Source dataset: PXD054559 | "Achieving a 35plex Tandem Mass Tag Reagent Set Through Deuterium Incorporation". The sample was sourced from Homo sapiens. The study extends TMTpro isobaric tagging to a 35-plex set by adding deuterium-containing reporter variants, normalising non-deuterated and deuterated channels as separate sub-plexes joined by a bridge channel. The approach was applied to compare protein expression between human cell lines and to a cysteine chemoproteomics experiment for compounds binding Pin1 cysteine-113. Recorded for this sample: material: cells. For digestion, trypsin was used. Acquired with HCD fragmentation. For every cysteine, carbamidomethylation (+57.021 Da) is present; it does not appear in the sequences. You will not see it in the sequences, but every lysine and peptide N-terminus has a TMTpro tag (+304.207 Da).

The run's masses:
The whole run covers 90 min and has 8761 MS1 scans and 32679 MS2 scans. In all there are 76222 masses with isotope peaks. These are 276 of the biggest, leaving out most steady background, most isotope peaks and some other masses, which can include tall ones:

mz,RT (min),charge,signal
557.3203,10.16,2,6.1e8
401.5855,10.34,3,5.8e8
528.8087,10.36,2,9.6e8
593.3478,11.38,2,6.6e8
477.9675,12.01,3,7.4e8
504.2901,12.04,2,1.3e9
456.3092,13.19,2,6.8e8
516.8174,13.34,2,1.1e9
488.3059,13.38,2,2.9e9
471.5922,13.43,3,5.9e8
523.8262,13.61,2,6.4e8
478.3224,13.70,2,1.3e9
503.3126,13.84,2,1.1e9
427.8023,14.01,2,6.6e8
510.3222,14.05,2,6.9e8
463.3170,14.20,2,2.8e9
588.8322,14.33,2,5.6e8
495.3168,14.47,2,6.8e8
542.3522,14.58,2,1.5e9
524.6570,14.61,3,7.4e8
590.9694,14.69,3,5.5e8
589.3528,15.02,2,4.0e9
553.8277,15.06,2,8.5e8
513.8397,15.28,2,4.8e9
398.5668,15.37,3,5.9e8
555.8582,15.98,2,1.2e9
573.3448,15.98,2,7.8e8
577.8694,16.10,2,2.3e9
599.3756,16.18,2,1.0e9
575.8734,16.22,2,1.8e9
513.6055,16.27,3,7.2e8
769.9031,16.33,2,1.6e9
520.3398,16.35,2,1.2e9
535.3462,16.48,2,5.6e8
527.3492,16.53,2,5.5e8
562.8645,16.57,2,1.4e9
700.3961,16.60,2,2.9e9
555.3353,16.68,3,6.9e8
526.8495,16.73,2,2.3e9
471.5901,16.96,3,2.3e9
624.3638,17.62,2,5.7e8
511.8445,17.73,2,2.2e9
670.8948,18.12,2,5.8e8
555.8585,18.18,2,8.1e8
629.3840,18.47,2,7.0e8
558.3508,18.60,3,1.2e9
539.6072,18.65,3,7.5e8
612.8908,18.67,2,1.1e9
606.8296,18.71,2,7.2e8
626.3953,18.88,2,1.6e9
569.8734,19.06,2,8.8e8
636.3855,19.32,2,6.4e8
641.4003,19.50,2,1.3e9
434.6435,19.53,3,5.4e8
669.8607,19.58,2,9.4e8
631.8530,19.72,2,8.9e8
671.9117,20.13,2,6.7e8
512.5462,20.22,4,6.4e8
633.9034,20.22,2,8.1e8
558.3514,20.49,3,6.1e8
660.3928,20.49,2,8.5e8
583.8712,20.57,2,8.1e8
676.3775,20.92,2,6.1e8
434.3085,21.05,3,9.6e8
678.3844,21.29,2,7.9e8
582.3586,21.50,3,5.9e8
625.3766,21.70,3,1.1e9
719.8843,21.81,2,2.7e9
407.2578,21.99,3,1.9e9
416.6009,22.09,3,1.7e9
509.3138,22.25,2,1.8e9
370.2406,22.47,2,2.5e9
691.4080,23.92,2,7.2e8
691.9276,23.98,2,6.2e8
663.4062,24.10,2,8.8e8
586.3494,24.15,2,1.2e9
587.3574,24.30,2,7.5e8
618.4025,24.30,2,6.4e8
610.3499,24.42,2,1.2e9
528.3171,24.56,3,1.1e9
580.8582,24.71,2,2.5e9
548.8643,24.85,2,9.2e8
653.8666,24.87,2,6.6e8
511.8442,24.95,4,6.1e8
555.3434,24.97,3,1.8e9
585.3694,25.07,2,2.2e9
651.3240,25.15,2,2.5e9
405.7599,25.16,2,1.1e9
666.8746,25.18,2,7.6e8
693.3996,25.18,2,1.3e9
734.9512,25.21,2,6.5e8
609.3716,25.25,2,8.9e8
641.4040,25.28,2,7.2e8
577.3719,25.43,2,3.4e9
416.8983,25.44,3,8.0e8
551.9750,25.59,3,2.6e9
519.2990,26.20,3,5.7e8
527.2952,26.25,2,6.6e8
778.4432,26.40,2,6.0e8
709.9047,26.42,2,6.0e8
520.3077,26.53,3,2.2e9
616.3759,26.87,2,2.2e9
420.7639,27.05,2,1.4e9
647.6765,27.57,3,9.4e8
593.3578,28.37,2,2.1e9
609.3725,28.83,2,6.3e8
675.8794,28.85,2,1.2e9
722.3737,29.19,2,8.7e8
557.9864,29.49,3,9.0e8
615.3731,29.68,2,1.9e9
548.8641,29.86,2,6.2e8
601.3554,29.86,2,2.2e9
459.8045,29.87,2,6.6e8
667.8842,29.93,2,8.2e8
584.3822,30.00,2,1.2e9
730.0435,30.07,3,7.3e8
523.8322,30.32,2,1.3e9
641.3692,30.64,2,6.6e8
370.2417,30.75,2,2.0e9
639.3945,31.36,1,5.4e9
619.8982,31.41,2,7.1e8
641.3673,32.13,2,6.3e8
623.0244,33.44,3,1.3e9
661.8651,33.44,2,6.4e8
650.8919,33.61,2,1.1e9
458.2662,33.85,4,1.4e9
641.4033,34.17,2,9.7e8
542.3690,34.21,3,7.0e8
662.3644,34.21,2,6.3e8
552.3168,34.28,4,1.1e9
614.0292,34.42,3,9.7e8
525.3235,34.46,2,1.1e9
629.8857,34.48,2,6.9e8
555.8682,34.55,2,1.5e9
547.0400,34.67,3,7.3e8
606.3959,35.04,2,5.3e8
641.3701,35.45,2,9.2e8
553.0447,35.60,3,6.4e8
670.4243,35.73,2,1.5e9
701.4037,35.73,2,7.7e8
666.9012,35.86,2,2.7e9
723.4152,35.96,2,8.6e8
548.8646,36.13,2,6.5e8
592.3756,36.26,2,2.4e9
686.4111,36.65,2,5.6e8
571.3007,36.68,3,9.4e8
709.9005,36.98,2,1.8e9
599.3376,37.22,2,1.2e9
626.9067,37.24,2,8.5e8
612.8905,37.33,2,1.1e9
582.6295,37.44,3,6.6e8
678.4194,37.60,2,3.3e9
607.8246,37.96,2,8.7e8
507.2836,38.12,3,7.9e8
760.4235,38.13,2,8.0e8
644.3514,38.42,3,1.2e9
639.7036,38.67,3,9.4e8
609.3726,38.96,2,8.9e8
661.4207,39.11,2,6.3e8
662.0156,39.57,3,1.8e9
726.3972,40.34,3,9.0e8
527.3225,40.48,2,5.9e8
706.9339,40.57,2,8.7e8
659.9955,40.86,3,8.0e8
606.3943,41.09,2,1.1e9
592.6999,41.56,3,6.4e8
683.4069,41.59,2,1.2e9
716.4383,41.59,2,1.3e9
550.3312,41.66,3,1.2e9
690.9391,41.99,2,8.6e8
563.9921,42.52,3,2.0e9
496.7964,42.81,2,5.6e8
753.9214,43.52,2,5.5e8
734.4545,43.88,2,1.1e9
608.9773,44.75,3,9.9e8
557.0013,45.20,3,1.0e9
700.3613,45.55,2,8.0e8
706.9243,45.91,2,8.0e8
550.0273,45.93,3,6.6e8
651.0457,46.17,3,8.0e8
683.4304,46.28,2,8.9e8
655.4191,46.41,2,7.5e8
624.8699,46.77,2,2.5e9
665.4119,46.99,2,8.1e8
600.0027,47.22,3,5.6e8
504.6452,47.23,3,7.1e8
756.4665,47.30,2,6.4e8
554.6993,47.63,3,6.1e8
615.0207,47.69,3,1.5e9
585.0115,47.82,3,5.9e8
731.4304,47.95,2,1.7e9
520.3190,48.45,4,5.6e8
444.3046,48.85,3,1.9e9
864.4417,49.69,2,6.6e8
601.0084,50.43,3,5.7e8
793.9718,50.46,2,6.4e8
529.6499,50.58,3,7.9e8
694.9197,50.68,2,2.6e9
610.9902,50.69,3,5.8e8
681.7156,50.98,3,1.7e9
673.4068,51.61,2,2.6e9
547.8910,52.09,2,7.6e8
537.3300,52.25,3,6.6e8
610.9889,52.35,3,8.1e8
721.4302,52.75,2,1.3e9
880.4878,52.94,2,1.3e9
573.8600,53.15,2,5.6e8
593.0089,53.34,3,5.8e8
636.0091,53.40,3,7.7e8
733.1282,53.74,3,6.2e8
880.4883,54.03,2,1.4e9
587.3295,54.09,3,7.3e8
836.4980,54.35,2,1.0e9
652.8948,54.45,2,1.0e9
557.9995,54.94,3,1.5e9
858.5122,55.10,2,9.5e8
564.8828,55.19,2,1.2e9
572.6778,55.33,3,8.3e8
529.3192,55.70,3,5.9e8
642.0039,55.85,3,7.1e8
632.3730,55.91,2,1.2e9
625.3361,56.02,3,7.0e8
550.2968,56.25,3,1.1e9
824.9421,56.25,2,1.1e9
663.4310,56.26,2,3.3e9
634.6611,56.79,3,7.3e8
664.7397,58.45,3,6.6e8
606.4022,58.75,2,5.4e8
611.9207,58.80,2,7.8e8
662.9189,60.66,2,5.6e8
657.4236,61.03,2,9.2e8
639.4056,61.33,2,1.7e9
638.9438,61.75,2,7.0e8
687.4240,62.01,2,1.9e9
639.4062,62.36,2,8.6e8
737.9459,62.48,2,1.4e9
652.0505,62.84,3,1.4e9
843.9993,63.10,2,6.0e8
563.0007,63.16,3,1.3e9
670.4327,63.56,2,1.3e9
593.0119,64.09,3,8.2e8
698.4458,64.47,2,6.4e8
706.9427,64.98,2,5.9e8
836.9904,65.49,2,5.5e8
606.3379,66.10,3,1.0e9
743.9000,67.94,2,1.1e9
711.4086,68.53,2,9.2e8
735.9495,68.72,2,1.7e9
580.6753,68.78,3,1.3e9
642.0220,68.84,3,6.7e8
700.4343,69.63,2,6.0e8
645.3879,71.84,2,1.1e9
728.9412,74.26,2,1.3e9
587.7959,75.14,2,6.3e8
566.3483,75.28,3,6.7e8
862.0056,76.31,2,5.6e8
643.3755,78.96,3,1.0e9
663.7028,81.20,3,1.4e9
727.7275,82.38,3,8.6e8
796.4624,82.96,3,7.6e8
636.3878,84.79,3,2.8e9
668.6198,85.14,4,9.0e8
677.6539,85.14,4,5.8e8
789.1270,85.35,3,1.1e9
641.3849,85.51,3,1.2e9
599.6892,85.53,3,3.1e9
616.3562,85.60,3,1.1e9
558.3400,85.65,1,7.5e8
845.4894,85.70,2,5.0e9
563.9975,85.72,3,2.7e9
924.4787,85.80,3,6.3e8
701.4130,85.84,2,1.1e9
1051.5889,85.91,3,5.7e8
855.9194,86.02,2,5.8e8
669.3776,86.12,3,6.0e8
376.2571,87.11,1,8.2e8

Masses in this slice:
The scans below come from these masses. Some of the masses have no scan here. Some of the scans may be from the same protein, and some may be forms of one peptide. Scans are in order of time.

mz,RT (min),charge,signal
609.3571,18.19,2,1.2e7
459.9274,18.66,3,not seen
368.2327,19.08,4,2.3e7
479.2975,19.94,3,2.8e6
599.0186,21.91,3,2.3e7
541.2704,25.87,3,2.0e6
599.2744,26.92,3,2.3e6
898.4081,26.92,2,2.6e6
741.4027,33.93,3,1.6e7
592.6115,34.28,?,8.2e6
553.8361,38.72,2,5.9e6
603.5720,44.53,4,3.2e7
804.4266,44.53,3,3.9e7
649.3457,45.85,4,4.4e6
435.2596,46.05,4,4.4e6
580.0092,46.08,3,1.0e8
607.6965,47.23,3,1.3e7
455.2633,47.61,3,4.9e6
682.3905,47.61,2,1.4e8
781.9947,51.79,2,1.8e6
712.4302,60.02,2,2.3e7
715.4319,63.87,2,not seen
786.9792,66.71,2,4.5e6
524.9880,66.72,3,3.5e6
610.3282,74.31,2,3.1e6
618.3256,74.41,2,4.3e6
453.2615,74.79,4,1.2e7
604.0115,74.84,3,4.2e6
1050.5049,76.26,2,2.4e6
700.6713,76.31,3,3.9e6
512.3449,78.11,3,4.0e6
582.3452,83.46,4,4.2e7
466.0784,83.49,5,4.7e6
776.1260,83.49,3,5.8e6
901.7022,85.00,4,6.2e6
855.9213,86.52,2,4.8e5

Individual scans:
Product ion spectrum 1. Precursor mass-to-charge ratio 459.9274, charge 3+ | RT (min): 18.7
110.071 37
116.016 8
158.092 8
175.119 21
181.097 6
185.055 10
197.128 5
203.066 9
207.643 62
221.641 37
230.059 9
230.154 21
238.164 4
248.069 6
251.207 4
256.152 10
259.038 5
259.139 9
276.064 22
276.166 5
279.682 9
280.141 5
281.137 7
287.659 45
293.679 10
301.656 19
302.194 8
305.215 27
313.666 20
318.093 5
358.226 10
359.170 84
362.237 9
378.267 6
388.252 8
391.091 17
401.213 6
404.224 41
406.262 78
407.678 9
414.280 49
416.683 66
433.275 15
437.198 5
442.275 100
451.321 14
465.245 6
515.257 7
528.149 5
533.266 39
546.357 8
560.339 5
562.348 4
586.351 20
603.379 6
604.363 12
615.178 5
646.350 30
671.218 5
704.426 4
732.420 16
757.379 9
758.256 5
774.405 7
Sequence: TPTQLEGATR (confidence 99%)
Protein: Metastasis-associated protein MTA2 (MTA2, O94776)
Peak identities: y1 175.119, y2 276.166, y4 404.224, y5 533.266, y6 646.350, y7 774.405, b1 406.262, b3 604.363, b4 732.420, y1-NH3 158.092, y2-NH3 259.139, y5-H2O 515.257, y7-NH3 757.379, b3-H2O 586.351, a1 378.267, a4 704.426, whole tag 305.215

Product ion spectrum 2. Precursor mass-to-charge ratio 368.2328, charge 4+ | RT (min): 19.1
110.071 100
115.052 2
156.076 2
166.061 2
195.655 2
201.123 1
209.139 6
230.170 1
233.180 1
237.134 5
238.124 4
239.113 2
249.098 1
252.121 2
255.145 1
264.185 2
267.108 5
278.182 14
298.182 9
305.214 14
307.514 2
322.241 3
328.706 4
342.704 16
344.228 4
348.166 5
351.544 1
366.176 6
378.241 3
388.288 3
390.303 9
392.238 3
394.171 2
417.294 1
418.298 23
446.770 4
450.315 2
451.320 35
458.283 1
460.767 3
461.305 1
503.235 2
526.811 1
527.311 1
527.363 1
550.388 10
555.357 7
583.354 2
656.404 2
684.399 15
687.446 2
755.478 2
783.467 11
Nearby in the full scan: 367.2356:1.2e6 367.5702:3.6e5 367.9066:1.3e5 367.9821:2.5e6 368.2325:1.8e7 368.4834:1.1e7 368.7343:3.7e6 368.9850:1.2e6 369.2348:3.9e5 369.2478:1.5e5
Sequence: IHEVHVK (confidence 99%)
Protein: FAD-dependent oxidoreductase domain-containing protein 1 (FOXRED1, Q96CU9)
Peak identities: y1 451.320, y2 550.388, y3 687.446, y3++ 344.228, y5++ 458.283, y6++ 526.811, y6+++ 351.544, b1 418.298, b2 555.357, b2++ 278.182, b3 684.399, b3++ 342.704, b4 783.467, b4++ 392.238, b5++ 460.767, b5+++ 307.514, a1 390.303, a2 527.363, a3 656.404, a4 755.478, int(VH-CO) 209.139, int(VH) 237.134, int(HE-CO) 239.113, int(HE-H2O) 249.098, int(HE) 267.108, int(HEV-H2O) 348.166, int(HEV) 366.176, int(HEVH) 503.235, imm(H) 110.071, whole tag 305.214, y6++ iso1 527.311

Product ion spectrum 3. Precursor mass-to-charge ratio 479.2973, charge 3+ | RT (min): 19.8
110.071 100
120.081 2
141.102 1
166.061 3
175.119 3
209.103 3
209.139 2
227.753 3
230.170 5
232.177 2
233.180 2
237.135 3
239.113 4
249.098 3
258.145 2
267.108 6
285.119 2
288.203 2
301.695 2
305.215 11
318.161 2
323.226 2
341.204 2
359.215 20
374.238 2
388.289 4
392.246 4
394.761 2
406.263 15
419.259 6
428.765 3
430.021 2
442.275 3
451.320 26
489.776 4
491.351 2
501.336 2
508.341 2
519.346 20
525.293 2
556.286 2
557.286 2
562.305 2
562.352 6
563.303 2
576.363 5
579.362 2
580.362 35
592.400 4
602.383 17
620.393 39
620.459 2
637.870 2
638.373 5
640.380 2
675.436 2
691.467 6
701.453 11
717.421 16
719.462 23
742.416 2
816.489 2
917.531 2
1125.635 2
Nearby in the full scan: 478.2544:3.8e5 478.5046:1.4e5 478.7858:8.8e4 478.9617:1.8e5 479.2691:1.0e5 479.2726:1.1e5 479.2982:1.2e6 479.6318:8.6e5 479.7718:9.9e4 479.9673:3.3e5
Sequence: TLTVHEK (confidence 99%)
Protein: WD40 repeat-containing protein SMU1 (SMU1, Q2TAY7)
Peak identities: y1 451.320, y2 580.362, y3 717.421, y3++ 359.215, y4 816.489, y5 917.531, b1 406.263, b2 519.346, b3 620.393, b4 719.462, b5++ 428.765, y2-H2O 562.352, b2-H2O 501.336, b3-H2O 602.383, b4-H2O 701.453, a2 491.351, a3 592.400, a4 691.467, int(VH-CO) 209.139, int(VH) 237.135, int(HE-CO) 239.113, int(HE-H2O) 249.098, int(HE) 267.108, imm(H) 110.071, whole tag 305.215

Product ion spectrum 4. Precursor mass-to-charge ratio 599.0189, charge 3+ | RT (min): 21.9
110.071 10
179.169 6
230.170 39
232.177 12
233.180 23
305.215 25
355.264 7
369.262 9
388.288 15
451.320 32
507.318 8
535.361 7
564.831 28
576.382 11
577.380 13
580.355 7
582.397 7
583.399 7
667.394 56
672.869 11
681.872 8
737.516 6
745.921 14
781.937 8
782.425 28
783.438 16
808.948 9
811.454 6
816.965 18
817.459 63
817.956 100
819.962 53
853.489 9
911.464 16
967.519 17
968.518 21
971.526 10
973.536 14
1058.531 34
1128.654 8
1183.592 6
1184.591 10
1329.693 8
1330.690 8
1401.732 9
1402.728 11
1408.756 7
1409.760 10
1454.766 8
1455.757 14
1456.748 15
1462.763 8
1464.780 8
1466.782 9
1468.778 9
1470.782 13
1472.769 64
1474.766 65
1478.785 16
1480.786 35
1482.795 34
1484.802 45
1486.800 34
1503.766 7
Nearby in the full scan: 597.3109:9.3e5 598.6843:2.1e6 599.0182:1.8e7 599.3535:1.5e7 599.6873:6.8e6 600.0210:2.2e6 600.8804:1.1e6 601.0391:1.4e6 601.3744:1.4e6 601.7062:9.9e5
Sequence: KFEDSEK (confidence 99%)
Protein: Signal recognition particle receptor subunit alpha (SRPRA, P08240)
Peak identities: y1 451.320, y3 667.394, y4 782.425, y5 911.464, y6 1058.531, b1 737.516, b1++ 369.262, b3++ 507.318, b4 1128.654, b4++ 564.831, b6++ 672.869, whole tag 305.215

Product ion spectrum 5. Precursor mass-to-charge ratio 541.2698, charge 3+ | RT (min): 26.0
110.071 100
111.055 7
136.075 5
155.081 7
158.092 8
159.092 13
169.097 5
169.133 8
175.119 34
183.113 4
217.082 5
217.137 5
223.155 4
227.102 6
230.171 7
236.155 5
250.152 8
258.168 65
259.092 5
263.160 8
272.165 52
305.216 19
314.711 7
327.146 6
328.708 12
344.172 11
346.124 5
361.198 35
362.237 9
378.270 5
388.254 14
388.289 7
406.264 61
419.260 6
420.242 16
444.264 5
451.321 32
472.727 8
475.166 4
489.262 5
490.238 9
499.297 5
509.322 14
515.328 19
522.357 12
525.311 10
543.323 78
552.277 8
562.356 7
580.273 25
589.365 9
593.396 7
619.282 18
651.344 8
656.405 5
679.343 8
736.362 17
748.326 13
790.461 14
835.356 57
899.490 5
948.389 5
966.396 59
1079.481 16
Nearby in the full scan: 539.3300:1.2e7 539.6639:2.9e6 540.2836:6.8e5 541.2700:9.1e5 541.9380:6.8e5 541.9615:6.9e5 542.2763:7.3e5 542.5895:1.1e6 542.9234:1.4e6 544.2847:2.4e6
Sequence: THLMSEEEWR (confidence 99%)
Protein: Cyclin-dependent kinases regulatory subunit 2 (CKS2, P33552)
Peak identities: y1 175.119, y2 361.198, y3 490.238, y4 619.282, y5 748.326, y6 835.356, y7 966.396, y8 1079.481, b1 406.264, b2 543.323, b2++ 272.165, b3 656.405, b3++ 328.708, y1-NH3 158.092, y2-NH3 344.172, y7-H2O 948.389, b2-H2O 525.311, b2-H2O++ 263.160, a1 378.270, a2 515.328, int(SE) 217.082, int(EE) 259.092, int(SEE) 346.124, int(SEEE) 475.166, imm(H) 110.071, imm(W) 159.092, whole tag 305.216

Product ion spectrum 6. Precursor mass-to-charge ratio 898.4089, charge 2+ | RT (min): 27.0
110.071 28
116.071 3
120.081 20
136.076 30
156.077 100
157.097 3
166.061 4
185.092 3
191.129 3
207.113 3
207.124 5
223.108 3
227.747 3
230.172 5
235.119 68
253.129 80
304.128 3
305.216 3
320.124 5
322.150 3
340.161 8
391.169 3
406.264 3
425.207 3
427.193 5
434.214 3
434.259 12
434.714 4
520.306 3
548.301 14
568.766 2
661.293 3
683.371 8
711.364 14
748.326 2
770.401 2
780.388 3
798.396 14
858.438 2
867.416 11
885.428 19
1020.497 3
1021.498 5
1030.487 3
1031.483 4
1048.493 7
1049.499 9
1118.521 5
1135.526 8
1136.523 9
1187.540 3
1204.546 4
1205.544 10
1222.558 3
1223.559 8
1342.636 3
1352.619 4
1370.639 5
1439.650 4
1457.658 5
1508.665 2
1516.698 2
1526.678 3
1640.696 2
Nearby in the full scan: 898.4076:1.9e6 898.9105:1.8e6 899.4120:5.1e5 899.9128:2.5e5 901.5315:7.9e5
Sequence: ENYSSYSSFSSPH (confidence 99%)
Protein: DBIRD complex subunit ZNF326 (ZNF326, Q5BKZ1)
Peak identities: y1 156.077, y2 253.129, y3 340.161, y4 427.193, y6 661.293, y7 748.326, b1 434.259, b2 548.301, b3 711.364, b4 798.396, b5 885.428, b6 1048.493, b7 1135.526, b8 1222.558, y2-H2O 235.119, y3-H2O 322.150, b4-H2O 780.388, b5-H2O 867.416, b6-H2O 1030.487, b8-H2O 1204.546, a1 406.264, a2 520.306, a3 683.371, a4 770.401, a6 1020.497, int(SP-CO) 157.097, int(SP) 185.092, imm(H) 110.071, imm(F) 120.081, imm(Y) 136.076, whole tag 305.216, b7 iso1 1136.523

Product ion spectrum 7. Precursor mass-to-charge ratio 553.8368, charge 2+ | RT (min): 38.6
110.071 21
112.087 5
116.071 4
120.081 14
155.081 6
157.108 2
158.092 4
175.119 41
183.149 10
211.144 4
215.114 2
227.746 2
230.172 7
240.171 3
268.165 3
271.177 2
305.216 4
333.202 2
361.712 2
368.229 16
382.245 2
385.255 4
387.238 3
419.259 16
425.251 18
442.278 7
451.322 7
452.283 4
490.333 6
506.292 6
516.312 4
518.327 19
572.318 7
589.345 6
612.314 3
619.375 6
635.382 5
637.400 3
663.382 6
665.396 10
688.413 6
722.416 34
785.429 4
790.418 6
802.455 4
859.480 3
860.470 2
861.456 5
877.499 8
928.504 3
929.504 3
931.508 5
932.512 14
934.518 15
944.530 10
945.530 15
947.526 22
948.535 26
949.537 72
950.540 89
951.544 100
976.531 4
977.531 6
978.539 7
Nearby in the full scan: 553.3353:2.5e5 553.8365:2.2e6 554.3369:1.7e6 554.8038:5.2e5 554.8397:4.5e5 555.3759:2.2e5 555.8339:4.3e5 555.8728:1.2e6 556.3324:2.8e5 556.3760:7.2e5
Sequence: NVFGPIR (confidence 98%)
Protein: Cochlin (COCH, O43405)
Peak identities: y1 175.119, y3 385.255, y4 442.278, y5 589.345, y6 688.413, b1 419.259, b2 518.327, b3 665.396, b4 722.416, y1-H2O 157.108, y1-NH3 158.092, y2-NH3 271.177, y3-NH3 368.229, y4-NH3 425.251, y5-NH3 572.318, a2 490.333, a3 637.400, int(GPI) 268.165, imm(R-NH3) 112.087, imm(F) 120.081, whole tag 305.216

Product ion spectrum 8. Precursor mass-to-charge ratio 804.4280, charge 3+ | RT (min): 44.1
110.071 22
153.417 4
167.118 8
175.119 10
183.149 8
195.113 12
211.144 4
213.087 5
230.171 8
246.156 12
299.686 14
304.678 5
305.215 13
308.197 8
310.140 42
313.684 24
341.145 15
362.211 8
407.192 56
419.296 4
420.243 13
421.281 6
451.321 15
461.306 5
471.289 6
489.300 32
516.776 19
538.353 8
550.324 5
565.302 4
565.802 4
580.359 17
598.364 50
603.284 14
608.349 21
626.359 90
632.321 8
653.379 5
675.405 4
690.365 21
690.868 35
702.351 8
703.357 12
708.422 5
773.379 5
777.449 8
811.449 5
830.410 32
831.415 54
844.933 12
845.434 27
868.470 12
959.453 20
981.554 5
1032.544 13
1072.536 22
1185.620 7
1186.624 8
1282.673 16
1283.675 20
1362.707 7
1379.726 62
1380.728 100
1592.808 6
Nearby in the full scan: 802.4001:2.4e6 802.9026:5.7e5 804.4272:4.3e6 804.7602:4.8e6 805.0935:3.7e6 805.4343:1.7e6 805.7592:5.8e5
Sequence: PSHPPPDPPILEGAVGGNEAR (confidence 99%)
Protein: GTPase-activating protein and VPS9 domain-containing protein 1 (GAPVD1, Q14C86)
Peak identities: y1 175.119, y2 246.156, y6 603.284, y7 702.351, y9 830.410, y10 959.453, y11 1072.536, y12 1185.620, y13 1282.673, y14 1379.726, y14++ 690.365, y17++ 844.933, b2 489.300, b3 626.359, b3++ 313.684, b4++ 362.211, b7 1032.544, b7++ 516.776, b8++ 565.302, y9-NH3++ 407.192, y14-NH3 1362.707, b2-H2O 471.289, b3-H2O 608.349, b3-H2O++ 304.678, a2 461.306, a3 598.364, int(PP-CO) 167.118, int(PI-CO) 183.149, int(PP) 195.113, int(PI) 211.144, int(PD) 213.087, int(PPI) 308.197, int(PPD) 310.140, int(PPIL) 421.281, int(PPILE) 550.324, imm(H) 110.071, whole tag 305.215, b8++ iso1 565.802, y12 iso1 1186.624, y13 iso1 1283.675, y14 iso1 1380.728

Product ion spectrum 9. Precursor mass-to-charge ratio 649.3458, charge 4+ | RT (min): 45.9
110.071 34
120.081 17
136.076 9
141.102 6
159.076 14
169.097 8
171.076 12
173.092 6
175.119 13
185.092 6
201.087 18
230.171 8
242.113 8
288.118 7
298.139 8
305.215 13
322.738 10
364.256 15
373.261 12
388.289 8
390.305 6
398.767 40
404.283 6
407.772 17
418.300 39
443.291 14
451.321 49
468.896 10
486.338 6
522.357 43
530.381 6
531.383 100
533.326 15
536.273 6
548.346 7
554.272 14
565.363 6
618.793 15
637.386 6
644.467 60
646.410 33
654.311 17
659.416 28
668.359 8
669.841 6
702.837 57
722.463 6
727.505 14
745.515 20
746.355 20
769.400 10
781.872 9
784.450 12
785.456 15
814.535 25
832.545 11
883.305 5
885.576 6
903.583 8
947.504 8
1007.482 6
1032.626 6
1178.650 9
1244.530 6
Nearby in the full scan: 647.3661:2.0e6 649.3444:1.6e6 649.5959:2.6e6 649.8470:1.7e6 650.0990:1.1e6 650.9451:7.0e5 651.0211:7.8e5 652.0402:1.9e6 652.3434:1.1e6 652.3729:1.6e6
Sequence: LIITSAEASPAECCQHAK (confidence 99%)
Protein: GTPase-activating protein and VPS9 domain-containing protein 1 (GAPVD1, Q14C86)
Peak identities: y1 451.321, y2 522.357, y3 659.416, y5 947.504, y6++ 554.272, y7++ 618.793, y8++ 654.311, y9++ 702.837, y9+++ 468.896, y10++ 746.355, y11++ 781.872, b1 418.300, b2 531.383, b3 644.467, b4 745.515, b5 832.545, b6 903.583, b7 1032.626, b4-H2O 727.505, b5-H2O 814.535, b6-H2O 885.576, a1 390.305, int(PA-CO) 141.102, int(SA) 159.076, int(PA) 169.097, int(AE-CO) 173.092, int(SP) 185.092, int(AE) 201.087, int(SAE) 288.118, int(PAE) 298.139, imm(H) 110.071, whole tag 305.215

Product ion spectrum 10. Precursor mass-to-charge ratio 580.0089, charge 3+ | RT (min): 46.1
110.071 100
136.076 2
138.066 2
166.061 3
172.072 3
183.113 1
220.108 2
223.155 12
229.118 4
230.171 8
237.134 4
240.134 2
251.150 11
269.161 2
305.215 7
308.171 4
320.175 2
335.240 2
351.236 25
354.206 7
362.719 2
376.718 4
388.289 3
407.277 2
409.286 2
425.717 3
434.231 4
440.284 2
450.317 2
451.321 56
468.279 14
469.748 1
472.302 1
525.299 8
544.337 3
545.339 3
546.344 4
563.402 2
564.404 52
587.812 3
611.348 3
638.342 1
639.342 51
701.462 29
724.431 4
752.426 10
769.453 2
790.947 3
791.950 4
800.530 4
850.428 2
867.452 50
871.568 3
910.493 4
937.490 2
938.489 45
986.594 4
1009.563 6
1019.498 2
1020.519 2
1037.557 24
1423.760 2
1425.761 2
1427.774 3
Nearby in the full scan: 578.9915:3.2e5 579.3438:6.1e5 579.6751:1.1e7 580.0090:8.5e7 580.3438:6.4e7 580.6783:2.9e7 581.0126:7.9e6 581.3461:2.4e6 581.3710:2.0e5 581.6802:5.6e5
Sequence: YGNIDAVHLK (confidence 99%)
Protein: Glycine dehydrogenase (decarboxylating), mitochondrial (GLDC, P23378)
Peak identities: y1 451.321, y2 564.404, y3 701.462, y3++ 351.236, y4 800.530, y5 871.568, y6 986.594, b1 468.279, b2 525.299, b3 639.342, b4 752.426, b5 867.452, b6 938.489, b7 1037.557, b8++ 587.812, b5-NH3 850.428, a1 440.284, a3 611.348, a4 724.431, a6 910.493, a7 1009.563, int(GN) 172.072, int(HL-CO) 223.155, int(ID) 229.118, int(VH) 237.134, int(HL) 251.150, int(AVH) 308.171, imm(H) 110.071, imm(Y) 136.076, whole tag 305.215

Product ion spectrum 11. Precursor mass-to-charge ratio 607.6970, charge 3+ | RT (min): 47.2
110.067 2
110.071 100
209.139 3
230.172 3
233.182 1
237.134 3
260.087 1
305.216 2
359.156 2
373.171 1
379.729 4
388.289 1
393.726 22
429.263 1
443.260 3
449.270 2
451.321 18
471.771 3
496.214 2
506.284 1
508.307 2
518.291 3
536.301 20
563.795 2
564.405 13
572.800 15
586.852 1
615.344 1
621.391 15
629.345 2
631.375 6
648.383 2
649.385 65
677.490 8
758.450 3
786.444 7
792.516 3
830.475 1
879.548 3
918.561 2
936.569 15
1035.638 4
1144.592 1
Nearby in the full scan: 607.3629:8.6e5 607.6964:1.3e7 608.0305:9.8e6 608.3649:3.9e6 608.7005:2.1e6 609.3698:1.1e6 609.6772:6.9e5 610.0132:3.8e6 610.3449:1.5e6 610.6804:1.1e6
Sequence: GSSLHVGSDLLK (confidence 99%)
Protein: Plexin-B2 (PLXNB2, O15031)
Peak identities: y1 451.321, y2 564.405, y3 677.490, y4 792.516, y5 879.548, y6 936.569, y7 1035.638, y8++ 586.852, y9+++ 429.263, b2 449.270, b3 536.301, b4 649.385, b5 786.444, b5++ 393.726, b6++ 443.260, b7++ 471.771, b9 1144.592, b9++ 572.800, b10++ 629.345, y6-H2O 918.561, b3-H2O 518.291, b4-H2O 631.375, b8-H2O++ 506.284, b9-H2O++ 563.795, a3 508.307, a4 621.391, a5 758.450, int(HV-CO) 209.139, int(HV) 237.134, int(GSD) 260.087, int(VGSD) 359.156, int(GSDL) 373.171, imm(H) 110.071, whole tag 305.216

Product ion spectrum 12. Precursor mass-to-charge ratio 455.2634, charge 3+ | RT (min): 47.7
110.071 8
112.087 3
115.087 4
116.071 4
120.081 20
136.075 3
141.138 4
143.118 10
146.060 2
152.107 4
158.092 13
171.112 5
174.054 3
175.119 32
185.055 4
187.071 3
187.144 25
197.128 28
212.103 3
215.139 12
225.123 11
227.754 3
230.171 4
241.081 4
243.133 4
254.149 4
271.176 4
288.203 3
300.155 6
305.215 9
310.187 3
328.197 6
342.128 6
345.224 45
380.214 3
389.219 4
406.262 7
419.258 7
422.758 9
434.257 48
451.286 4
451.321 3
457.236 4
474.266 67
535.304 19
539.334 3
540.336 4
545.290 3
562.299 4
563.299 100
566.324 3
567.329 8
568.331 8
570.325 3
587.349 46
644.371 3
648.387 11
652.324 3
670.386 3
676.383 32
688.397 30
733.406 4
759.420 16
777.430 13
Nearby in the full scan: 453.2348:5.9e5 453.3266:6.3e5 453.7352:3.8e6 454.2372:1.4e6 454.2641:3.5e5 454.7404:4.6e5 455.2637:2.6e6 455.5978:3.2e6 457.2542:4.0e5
Sequence: EELTLEGIR (confidence 99%)
Protein: Eukaryotic initiation factor 4A-I (EIF4A1, P60842)
Peak identities: y1 175.119, y2 288.203, y3 345.224, y4 474.266, y5 587.349, y6 688.397, b1 434.257, b2 563.299, b3 676.383, b4 777.430, y1-NH3 158.092, y2-NH3 271.176, y3-NH3 328.197, y4-NH3 457.236, y5-NH3 570.325, y6-H2O 670.386, b2-H2O 545.290, b4-H2O 759.420, a1 406.262, a2 535.304, a3 648.387, int(GI-CO) 143.118, int(GI) 171.112, int(EG) 187.071, int(LT-CO) 187.144, int(LT-H2O) 197.128, int(LT) 215.139, int(EL-H2O) 225.123, int(EL) 243.133, int(LEG) 300.155, imm(R-NH3) 112.087, whole tag 305.215

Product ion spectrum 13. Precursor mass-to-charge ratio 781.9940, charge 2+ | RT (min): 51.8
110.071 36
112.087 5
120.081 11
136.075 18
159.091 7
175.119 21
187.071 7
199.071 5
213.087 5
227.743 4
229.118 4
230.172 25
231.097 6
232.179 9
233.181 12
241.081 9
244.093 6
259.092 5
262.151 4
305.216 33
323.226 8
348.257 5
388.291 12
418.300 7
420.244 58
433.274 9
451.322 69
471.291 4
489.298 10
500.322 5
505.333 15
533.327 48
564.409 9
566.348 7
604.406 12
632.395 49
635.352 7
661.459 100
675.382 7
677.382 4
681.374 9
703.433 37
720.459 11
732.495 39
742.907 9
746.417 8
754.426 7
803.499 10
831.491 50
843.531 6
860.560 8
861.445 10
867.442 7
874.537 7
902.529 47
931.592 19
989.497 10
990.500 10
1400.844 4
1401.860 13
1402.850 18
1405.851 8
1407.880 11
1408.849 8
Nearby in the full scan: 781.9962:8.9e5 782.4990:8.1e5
Sequence: DLVAQAPLK (confidence 99%)
Protein: Metastasis-associated protein MTA2 (MTA2, O94776)
Peak identities: y1 451.322, y2 564.409, y3 661.459, y4 732.495, y5 860.560, y6 931.592, b1 420.244, b2 533.327, b3 632.395, b4 703.433, b5 831.491, b6 902.529, y5-NH3 843.531, a2 505.333, a3 604.406, a5 803.499, a6 874.537, whole tag 305.216

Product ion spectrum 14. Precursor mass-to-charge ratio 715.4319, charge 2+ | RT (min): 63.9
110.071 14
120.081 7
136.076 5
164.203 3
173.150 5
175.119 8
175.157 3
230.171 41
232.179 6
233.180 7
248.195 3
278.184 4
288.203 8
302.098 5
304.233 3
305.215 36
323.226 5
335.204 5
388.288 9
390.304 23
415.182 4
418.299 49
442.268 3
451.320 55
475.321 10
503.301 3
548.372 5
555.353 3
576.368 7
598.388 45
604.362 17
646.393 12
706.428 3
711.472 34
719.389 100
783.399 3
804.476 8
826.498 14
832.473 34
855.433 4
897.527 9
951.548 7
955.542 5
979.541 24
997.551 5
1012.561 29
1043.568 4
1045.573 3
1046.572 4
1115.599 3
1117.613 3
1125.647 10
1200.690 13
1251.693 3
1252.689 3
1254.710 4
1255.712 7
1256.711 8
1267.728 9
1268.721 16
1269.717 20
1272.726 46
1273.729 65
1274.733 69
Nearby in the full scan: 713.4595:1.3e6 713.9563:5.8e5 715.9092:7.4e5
Sequence: LGEDIFK (confidence 99%)
Protein: Coiled-coil domain-containing protein 138 (CCDC138, Q96M89)
Peak identities: y1 451.320, y2 598.388, y3 711.472, y4 826.498, y5 955.542, y6 1012.561, b1 418.299, b2 475.321, b3 604.362, b4 719.389, b5 832.473, b6 979.541, a1 390.304, a3 576.368, a5 804.476, a6 951.548, precursor-H2O++ 706.428, int(GED) 302.098, int(GEDI) 415.182, imm(F) 120.081, whole tag 305.215

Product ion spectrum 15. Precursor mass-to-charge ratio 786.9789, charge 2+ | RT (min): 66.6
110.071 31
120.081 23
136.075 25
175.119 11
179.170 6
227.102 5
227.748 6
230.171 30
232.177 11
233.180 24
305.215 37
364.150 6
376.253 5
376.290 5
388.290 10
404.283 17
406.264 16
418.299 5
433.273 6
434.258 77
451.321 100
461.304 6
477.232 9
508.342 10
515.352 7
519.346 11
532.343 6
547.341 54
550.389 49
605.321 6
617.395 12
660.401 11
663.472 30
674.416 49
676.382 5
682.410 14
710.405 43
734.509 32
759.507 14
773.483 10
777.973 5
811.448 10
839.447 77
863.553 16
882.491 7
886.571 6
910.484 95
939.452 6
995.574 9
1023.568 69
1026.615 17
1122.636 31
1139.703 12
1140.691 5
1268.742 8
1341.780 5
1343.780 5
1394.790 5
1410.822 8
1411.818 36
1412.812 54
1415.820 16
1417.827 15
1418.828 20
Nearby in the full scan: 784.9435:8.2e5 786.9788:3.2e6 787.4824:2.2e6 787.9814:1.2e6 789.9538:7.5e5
Sequence: ELYEALVK (confidence 99%)
Protein: 2-hydroxyacylsphingosine 1-beta-galactosyltransferase (UGT8, Q16880)
Peak identities: y1 451.321, y2 550.389, y3 663.472, y4 734.509, y5 863.553, y6 1026.615, y7 1139.703, b1 434.258, b2 547.341, b3 710.405, b4 839.447, b5 910.484, b6 1023.568, b7 1122.636, a1 406.264, a2 519.346, a3 682.410, a4 811.448, a5 882.491, a6 995.574, precursor-H2O++ 777.973, int(YEA) 364.150, int(LYEA) 477.232, imm(Y) 136.075, whole tag 305.215

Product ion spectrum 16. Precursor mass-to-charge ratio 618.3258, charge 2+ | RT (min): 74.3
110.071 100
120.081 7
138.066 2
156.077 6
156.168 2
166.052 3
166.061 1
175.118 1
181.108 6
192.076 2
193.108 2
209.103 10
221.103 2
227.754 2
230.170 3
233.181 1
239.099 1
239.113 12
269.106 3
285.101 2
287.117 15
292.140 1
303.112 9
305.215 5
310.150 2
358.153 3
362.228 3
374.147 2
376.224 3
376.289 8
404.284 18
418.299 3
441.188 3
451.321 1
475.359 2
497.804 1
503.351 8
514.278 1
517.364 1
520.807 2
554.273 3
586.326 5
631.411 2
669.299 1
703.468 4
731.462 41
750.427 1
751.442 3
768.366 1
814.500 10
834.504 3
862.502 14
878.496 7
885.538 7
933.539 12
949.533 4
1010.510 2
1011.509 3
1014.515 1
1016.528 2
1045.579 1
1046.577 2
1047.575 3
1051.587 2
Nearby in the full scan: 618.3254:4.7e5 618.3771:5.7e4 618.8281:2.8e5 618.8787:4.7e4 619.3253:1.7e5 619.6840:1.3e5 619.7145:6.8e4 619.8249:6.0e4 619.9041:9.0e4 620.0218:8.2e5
Sequence: VVDLMAHM[Oxidation] (confidence 60%); or VVDLM[Oxidation]AHM (confidence 35%)
These differ only in where the modification sits.
Protein: Glyceraldehyde-3-phosphate dehydrogenase (GAPDH, P04406)
Peak identities (top candidate): y1 166.052, y2 303.112, y3 374.147, b1 404.284, b2 503.351, b4 731.462, b5 862.502, b6 933.539, y2-CH4SO 239.113, y2-H2O 285.101, y3-CH4SO 310.150, y4-CH4SO 441.188, y5-CH4SO 554.273, y6-CH4SO 669.299, y7-CH4SO 768.366, a1 376.289, a2 475.359, a4 703.468, a5 834.504, precursor-CH4SO++ 586.326, int(AH-CO) 181.108, int(AH) 209.103, imm(H) 110.071, whole tag 305.215

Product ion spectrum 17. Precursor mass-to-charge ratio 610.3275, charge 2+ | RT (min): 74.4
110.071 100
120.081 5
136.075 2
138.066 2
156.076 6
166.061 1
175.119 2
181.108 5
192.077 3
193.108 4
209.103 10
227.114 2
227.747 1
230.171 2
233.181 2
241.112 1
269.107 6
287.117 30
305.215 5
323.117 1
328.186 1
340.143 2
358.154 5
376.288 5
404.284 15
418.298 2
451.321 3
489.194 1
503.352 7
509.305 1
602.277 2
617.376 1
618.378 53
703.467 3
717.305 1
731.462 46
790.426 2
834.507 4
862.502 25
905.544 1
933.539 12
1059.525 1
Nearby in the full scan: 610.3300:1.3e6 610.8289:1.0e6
Sequence: VVDLMAHM (confidence 99%)
Protein: Glyceraldehyde-3-phosphate dehydrogenase (GAPDH, P04406)
Peak identities: y2 287.117, y3 358.154, y4 489.194, y5 602.277, y6 717.305, b1 404.284, b2 503.352, b3 618.378, b4 731.462, b5 862.502, b6 933.539, y2-H2O 269.107, y3-H2O 340.143, a1 376.288, a4 703.467, a5 834.507, a6 905.544, int(AH-CO) 181.108, int(AH) 209.103, int(VDL) 328.186, imm(H) 110.071, whole tag 305.215

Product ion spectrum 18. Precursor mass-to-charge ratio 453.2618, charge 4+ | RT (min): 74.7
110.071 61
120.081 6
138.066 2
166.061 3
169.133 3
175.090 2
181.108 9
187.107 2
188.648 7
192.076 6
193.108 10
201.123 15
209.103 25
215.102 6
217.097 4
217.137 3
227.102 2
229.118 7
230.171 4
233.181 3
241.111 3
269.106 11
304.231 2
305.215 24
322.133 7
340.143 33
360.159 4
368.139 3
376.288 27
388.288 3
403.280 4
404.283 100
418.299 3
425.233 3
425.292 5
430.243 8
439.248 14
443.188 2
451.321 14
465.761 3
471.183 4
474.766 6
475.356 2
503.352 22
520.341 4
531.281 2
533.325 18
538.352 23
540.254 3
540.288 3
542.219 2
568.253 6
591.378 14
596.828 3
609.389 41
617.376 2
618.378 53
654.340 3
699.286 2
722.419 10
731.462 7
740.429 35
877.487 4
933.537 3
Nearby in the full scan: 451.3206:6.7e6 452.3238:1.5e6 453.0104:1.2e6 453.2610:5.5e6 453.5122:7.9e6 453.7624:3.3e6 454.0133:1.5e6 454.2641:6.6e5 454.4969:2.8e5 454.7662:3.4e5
Relative to scan 17, this peptide measures about 590.38 Da heavier. The peaks in common include scan 17's b1, b2, b3, b4 and b6. Shifted by that mass: that scan's y2 to 877.487 (y5 here).
Sequence: VVDLMAHMASK (confidence 99%)
Protein: Glyceraldehyde-3-phosphate dehydrogenase (GAPDH, P04406)
Peak identities: y1 451.321, y2 538.352, y3 609.389, y4 740.429, y5 877.487, y5++ 439.248, y6++ 474.766, y7++ 540.288, y8++ 596.828, y9++ 654.340, b1 404.283, b2 503.352, b3 618.378, b4 731.462, b6 933.537, y2-H2O 520.341, y3-H2O 591.378, y4-H2O 722.419, y5-H2O++ 430.243, y6-H2O++ 465.761, y7-H2O++ 531.281, a1 376.288, a2 475.356, int(AH-CO) 181.108, int(VD-CO) 187.107, int(DL-CO) 201.123, int(AH) 209.103, int(VD) 215.102, int(DL) 229.118, int(HM-CO) 241.111, int(HM) 269.106, int(MAH) 340.143, int(DLM) 360.159, int(MAHM) 471.183, imm(H) 110.071, whole tag 305.215

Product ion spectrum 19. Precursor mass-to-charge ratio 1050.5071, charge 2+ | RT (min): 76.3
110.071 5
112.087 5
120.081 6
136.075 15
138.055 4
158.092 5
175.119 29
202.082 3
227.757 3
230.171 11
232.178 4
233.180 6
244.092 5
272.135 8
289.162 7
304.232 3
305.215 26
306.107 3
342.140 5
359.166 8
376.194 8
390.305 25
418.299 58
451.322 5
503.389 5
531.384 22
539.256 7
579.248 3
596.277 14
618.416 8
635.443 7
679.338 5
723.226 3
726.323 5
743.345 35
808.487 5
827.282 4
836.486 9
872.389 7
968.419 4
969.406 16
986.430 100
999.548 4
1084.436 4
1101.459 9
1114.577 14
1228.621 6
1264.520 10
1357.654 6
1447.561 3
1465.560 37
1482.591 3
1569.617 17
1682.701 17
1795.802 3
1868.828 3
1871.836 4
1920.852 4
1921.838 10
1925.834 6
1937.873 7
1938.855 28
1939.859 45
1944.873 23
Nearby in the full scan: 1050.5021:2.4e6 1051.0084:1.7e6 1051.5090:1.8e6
Sequence: LISW[Dioxidation]YDNEFGYSNR (confidence 90%)
Protein: Glyceraldehyde-3-phosphate dehydrogenase (GAPDH, P04406)
Peak identities: y1 175.119, y2 289.162, y3 376.194, y4 539.256, y5 596.277, y6 743.345, y7 872.389, y8 986.430, y9 1101.459, y10 1264.520, y11 1482.591, y12 1569.617, y13 1682.701, b1 418.299, b2 531.384, b3 618.416, b4 836.486, b5 999.548, b6 1114.577, b7 1228.621, b8 1357.654, y1-NH3 158.092, y2-NH3 272.135, y3-NH3 359.166, y5-NH3 579.248, y6-NH3 726.323, y8-H2O 968.419, y8-NH3 969.406, y9-NH3 1084.436, y11-NH3 1465.560, a1 390.305, a2 503.389, a4 808.487, int(SN) 202.082, int(NE) 244.092, int(SW[Dioxidation]) 306.107, imm(R-NH3) 112.087, imm(F) 120.081, imm(Y) 136.075, whole tag 305.215

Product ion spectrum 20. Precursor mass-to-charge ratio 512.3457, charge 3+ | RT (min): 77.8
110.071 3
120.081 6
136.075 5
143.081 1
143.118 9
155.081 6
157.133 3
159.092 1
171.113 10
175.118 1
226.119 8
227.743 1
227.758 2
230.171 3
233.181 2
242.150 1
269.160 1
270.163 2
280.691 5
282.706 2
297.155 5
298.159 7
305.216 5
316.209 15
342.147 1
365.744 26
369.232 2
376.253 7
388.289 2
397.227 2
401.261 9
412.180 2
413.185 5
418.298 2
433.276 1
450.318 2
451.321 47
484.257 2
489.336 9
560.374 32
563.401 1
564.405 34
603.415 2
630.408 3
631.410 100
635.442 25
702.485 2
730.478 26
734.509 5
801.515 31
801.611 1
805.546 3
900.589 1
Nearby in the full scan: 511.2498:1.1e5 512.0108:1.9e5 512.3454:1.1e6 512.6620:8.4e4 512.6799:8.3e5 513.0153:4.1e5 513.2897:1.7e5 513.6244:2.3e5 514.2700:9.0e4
Sequence: AIAAVAVALK (confidence 99%)
Protein: Serine hydroxymethyltransferase, mitochondrial (SHMT2, P34897)
Peak identities: y1 451.321, y2 564.405, y2++ 282.706, y3 635.442, y4 734.509, y5 805.546, b1 376.253, b2 489.336, b3 560.374, b4 631.410, b5 730.478, b6 801.515, b7 900.589, a4 603.415, a5 702.485, int(AA) 143.081, int(AV-CO) 143.118, int(AV) 171.113, int(AAV) 242.150, whole tag 305.216

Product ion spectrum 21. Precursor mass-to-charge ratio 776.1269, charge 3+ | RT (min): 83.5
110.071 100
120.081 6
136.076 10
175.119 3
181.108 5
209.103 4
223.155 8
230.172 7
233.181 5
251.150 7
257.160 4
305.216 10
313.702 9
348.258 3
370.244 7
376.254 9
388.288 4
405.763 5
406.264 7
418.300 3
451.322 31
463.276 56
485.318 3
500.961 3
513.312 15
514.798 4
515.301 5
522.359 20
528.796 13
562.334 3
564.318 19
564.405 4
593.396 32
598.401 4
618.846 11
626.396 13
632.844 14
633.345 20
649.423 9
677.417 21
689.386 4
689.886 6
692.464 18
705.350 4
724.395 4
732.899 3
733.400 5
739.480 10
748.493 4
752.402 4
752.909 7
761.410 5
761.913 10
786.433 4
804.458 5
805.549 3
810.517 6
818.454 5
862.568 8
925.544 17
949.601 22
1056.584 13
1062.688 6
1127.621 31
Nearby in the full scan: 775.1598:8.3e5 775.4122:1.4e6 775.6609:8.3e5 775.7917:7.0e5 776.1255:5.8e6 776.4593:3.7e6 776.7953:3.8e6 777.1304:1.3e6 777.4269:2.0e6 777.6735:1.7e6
Sequence: AHLLADMAHISGLVAAK (confidence 99%)
Protein: Serine hydroxymethyltransferase, mitochondrial (SHMT2, P34897)
Peak identities: y1 451.322, y2 522.359, y3 593.396, y4 692.464, y5 805.549, y6 862.568, y7 949.601, y8 1062.688, b1 376.254, b2 513.312, b2++ 257.160, b3 626.396, b3++ 313.702, b4 739.480, b4++ 370.244, b5 810.517, b5++ 405.763, b6 925.544, b6++ 463.276, b7 1056.584, b7++ 528.796, b8 1127.621, b8++ 564.318, b9++ 632.844, b10++ 689.386, b11++ 732.899, b12++ 761.410, b12-H2O++ 752.402, a1 348.258, a2 485.318, a3 598.401, int(AH-CO) 181.108, int(AH) 209.103, int(HL-CO) 223.155, int(HL) 251.150, imm(H) 110.071, whole tag 305.216, b9++ iso1 633.345, b10++ iso1 689.886, b11++ iso1 733.400, b12-H2O++ iso1 752.909

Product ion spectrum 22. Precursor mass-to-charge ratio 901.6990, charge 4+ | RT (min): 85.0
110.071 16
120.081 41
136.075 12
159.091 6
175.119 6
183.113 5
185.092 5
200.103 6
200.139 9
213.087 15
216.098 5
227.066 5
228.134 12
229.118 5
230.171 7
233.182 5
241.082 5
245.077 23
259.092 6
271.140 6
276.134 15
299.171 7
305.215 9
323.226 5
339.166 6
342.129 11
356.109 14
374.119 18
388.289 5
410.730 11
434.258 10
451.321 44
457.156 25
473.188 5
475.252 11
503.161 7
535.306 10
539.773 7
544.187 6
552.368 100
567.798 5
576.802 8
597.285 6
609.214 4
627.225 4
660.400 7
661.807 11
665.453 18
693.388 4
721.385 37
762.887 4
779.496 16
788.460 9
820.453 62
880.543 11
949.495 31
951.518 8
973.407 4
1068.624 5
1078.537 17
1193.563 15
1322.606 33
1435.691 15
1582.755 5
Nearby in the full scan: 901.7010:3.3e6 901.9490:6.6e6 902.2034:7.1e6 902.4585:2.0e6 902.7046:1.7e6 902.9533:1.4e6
Sequence: ETWVEEDELFQVQAAPDEDSTTNITK (confidence 99%)
Protein: Telomeric repeat-binding factor 2 (TERF2, Q15554)
Peak identities: y1 451.321, y2 552.368, y3 665.453, y4 779.496, y5 880.543, y7 1068.624, y11++ 762.887, b1 434.258, b2 535.306, b3 721.385, b4 820.453, b5 949.495, b6 1078.537, b7 1193.563, b8 1322.606, b9 1435.691, b10 1582.755, a3 693.388, int(PD-CO) 185.092, int(QA) 200.103, int(QV-CO) 200.139, int(PD) 213.087, int(TN) 216.098, int(ED-H2O) 227.066, int(QV) 228.134, int(VE) 229.118, int(EE-H2O) 241.082, int(ED) 245.077, int(EE) 259.092, int(QAA) 271.140, int(FQ) 276.134, int(VQA) 299.171, int(PDE) 342.129, int(EED-H2O) 356.109, int(EED) 374.119, int(PDED) 457.156, int(VEED) 473.188, int(EEDE) 503.161, int(PDEDS) 544.187, imm(F) 120.081, imm(W) 159.091, whole tag 305.215

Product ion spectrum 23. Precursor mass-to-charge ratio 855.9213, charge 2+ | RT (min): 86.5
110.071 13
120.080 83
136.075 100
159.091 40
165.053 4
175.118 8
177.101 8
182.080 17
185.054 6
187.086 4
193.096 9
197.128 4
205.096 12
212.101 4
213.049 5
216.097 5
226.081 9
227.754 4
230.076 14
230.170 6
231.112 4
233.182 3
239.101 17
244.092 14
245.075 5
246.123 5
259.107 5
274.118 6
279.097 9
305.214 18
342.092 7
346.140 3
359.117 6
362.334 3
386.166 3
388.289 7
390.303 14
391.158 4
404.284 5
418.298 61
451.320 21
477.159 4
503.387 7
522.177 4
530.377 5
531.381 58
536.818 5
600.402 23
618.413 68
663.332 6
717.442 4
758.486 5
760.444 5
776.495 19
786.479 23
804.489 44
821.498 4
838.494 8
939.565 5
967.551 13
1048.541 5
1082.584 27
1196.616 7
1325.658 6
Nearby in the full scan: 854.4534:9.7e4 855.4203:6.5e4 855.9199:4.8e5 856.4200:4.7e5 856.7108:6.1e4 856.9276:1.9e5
Compared with scan 19, this peptide measures about 389.17 Da lighter. Shared peaks include that scan's b1, b2 and b3.
Sequence: LISWYDNEFGY (confidence 99%)
Protein: Glyceraldehyde-3-phosphate dehydrogenase (GAPDH, P04406)
Peak identities: y1 182.080, y2 239.101, y3 386.166, b1 418.298, b2 531.381, b3 618.413, b4 804.489, b5 967.551, b6 1082.584, b7 1196.616, b8 1325.658, b3-H2O 600.402, b4-H2O 786.479, a1 390.303, a2 503.387, a4 776.495, int(FG-CO) 177.101, int(FG) 205.096, int(NE-CO) 216.097, int(NE-H2O) 226.081, int(DN) 230.076, int(NE) 244.092, int(SW-CO) 246.123, int(SW) 274.118, int(YD) 279.097, int(DNE) 359.117, int(NEF) 391.158, int(YDNE) 522.177, imm(F) 120.080, imm(Y) 136.075, imm(W) 159.091, whole tag 305.214

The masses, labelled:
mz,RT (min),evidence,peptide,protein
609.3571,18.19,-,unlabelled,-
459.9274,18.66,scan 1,TPTQLEGATR,MTA2
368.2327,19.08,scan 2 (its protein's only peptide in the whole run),IHEVHVK,FOXRED1 (rests on one peptide)
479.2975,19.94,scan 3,TLTVHEK,SMU1
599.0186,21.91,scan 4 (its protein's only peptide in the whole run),KFEDSEK,SRPRA (rests on one peptide)
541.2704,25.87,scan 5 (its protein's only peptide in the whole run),THLMSEEEWR,CKS2 (rests on one peptide)
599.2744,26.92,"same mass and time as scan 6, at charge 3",ENYSSYSSFSSPH,ZNF326
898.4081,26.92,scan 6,ENYSSYSSFSSPH,ZNF326
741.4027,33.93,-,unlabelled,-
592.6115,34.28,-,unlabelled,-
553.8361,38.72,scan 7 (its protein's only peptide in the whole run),NVFGPIR,COCH (rests on one peptide)
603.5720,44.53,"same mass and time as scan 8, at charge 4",PSHPPPDPPILEGAVGGNEAR,GAPVD1
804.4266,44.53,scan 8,PSHPPPDPPILEGAVGGNEAR,GAPVD1
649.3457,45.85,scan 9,LIITSAEASPAECCQHAK,GAPVD1
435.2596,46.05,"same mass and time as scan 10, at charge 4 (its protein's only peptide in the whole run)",YGNIDAVHLK,GLDC (rests on one peptide)
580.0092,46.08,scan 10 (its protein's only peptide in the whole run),YGNIDAVHLK,GLDC (rests on one peptide)
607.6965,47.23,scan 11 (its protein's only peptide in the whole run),GSSLHVGSDLLK,PLXNB2 (rests on one peptide)
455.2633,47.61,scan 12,EELTLEGIR,EIF4A1
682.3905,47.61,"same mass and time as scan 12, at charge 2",EELTLEGIR,EIF4A1
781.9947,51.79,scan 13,DLVAQAPLK,MTA2
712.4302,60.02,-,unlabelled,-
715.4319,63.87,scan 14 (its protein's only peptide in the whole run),LGEDIFK,CCDC138 (rests on one peptide)
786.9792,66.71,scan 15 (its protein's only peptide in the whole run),ELYEALVK,UGT8 (rests on one peptide)
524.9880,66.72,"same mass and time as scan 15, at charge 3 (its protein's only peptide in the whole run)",ELYEALVK,UGT8 (rests on one peptide)
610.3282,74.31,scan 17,VVDLMAHM,GAPDH
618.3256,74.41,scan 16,VVDLMAHM[Oxidation] (site uncertain),GAPDH
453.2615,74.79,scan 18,VVDLMAHMASK,GAPDH
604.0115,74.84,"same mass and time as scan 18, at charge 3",VVDLMAHMASK,GAPDH
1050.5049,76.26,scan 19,LISW[Dioxidation]YDNEFGYSNR,GAPDH
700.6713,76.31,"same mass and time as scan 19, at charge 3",LISW[Dioxidation]YDNEFGYSNR,GAPDH
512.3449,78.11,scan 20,AIAAVAVALK,SHMT2
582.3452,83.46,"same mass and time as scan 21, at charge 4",AHLLADMAHISGLVAAK,SHMT2
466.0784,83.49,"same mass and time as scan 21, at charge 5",AHLLADMAHISGLVAAK,SHMT2
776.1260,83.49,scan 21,AHLLADMAHISGLVAAK,SHMT2
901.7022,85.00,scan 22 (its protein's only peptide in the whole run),ETWVEEDELFQVQAAPDEDSTTNITK,TERF2 (rests on one peptide)
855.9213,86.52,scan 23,LISWYDNEFGY,GAPDH

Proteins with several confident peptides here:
- Scans 1 and 13: 2 peptides of Metastasis-associated protein MTA2 (MTA2, O94776). These scans cover residues 406-415 and 523-531 of its 668 residues.
- Scans 8 and 9: 2 peptides of GTPase-activating protein and VPS9 domain-containing protein 1 (GAPVD1, Q14C86). These scans cover residues 58-75 and 850-870 of its 1478 residues.
- Scans 16, 17, 18, 19 and 23: 4 peptides of Glyceraldehyde-3-phosphate dehydrogenase (GAPDH, P04406). These scans cover residues 310-334 of its 335 residues.
- Scans 20 and 21: 2 peptides of Serine hydroxymethyltransferase, mitochondrial (SHMT2, P34897). These scans cover residues 246-262 and 331-340 of its 504 residues.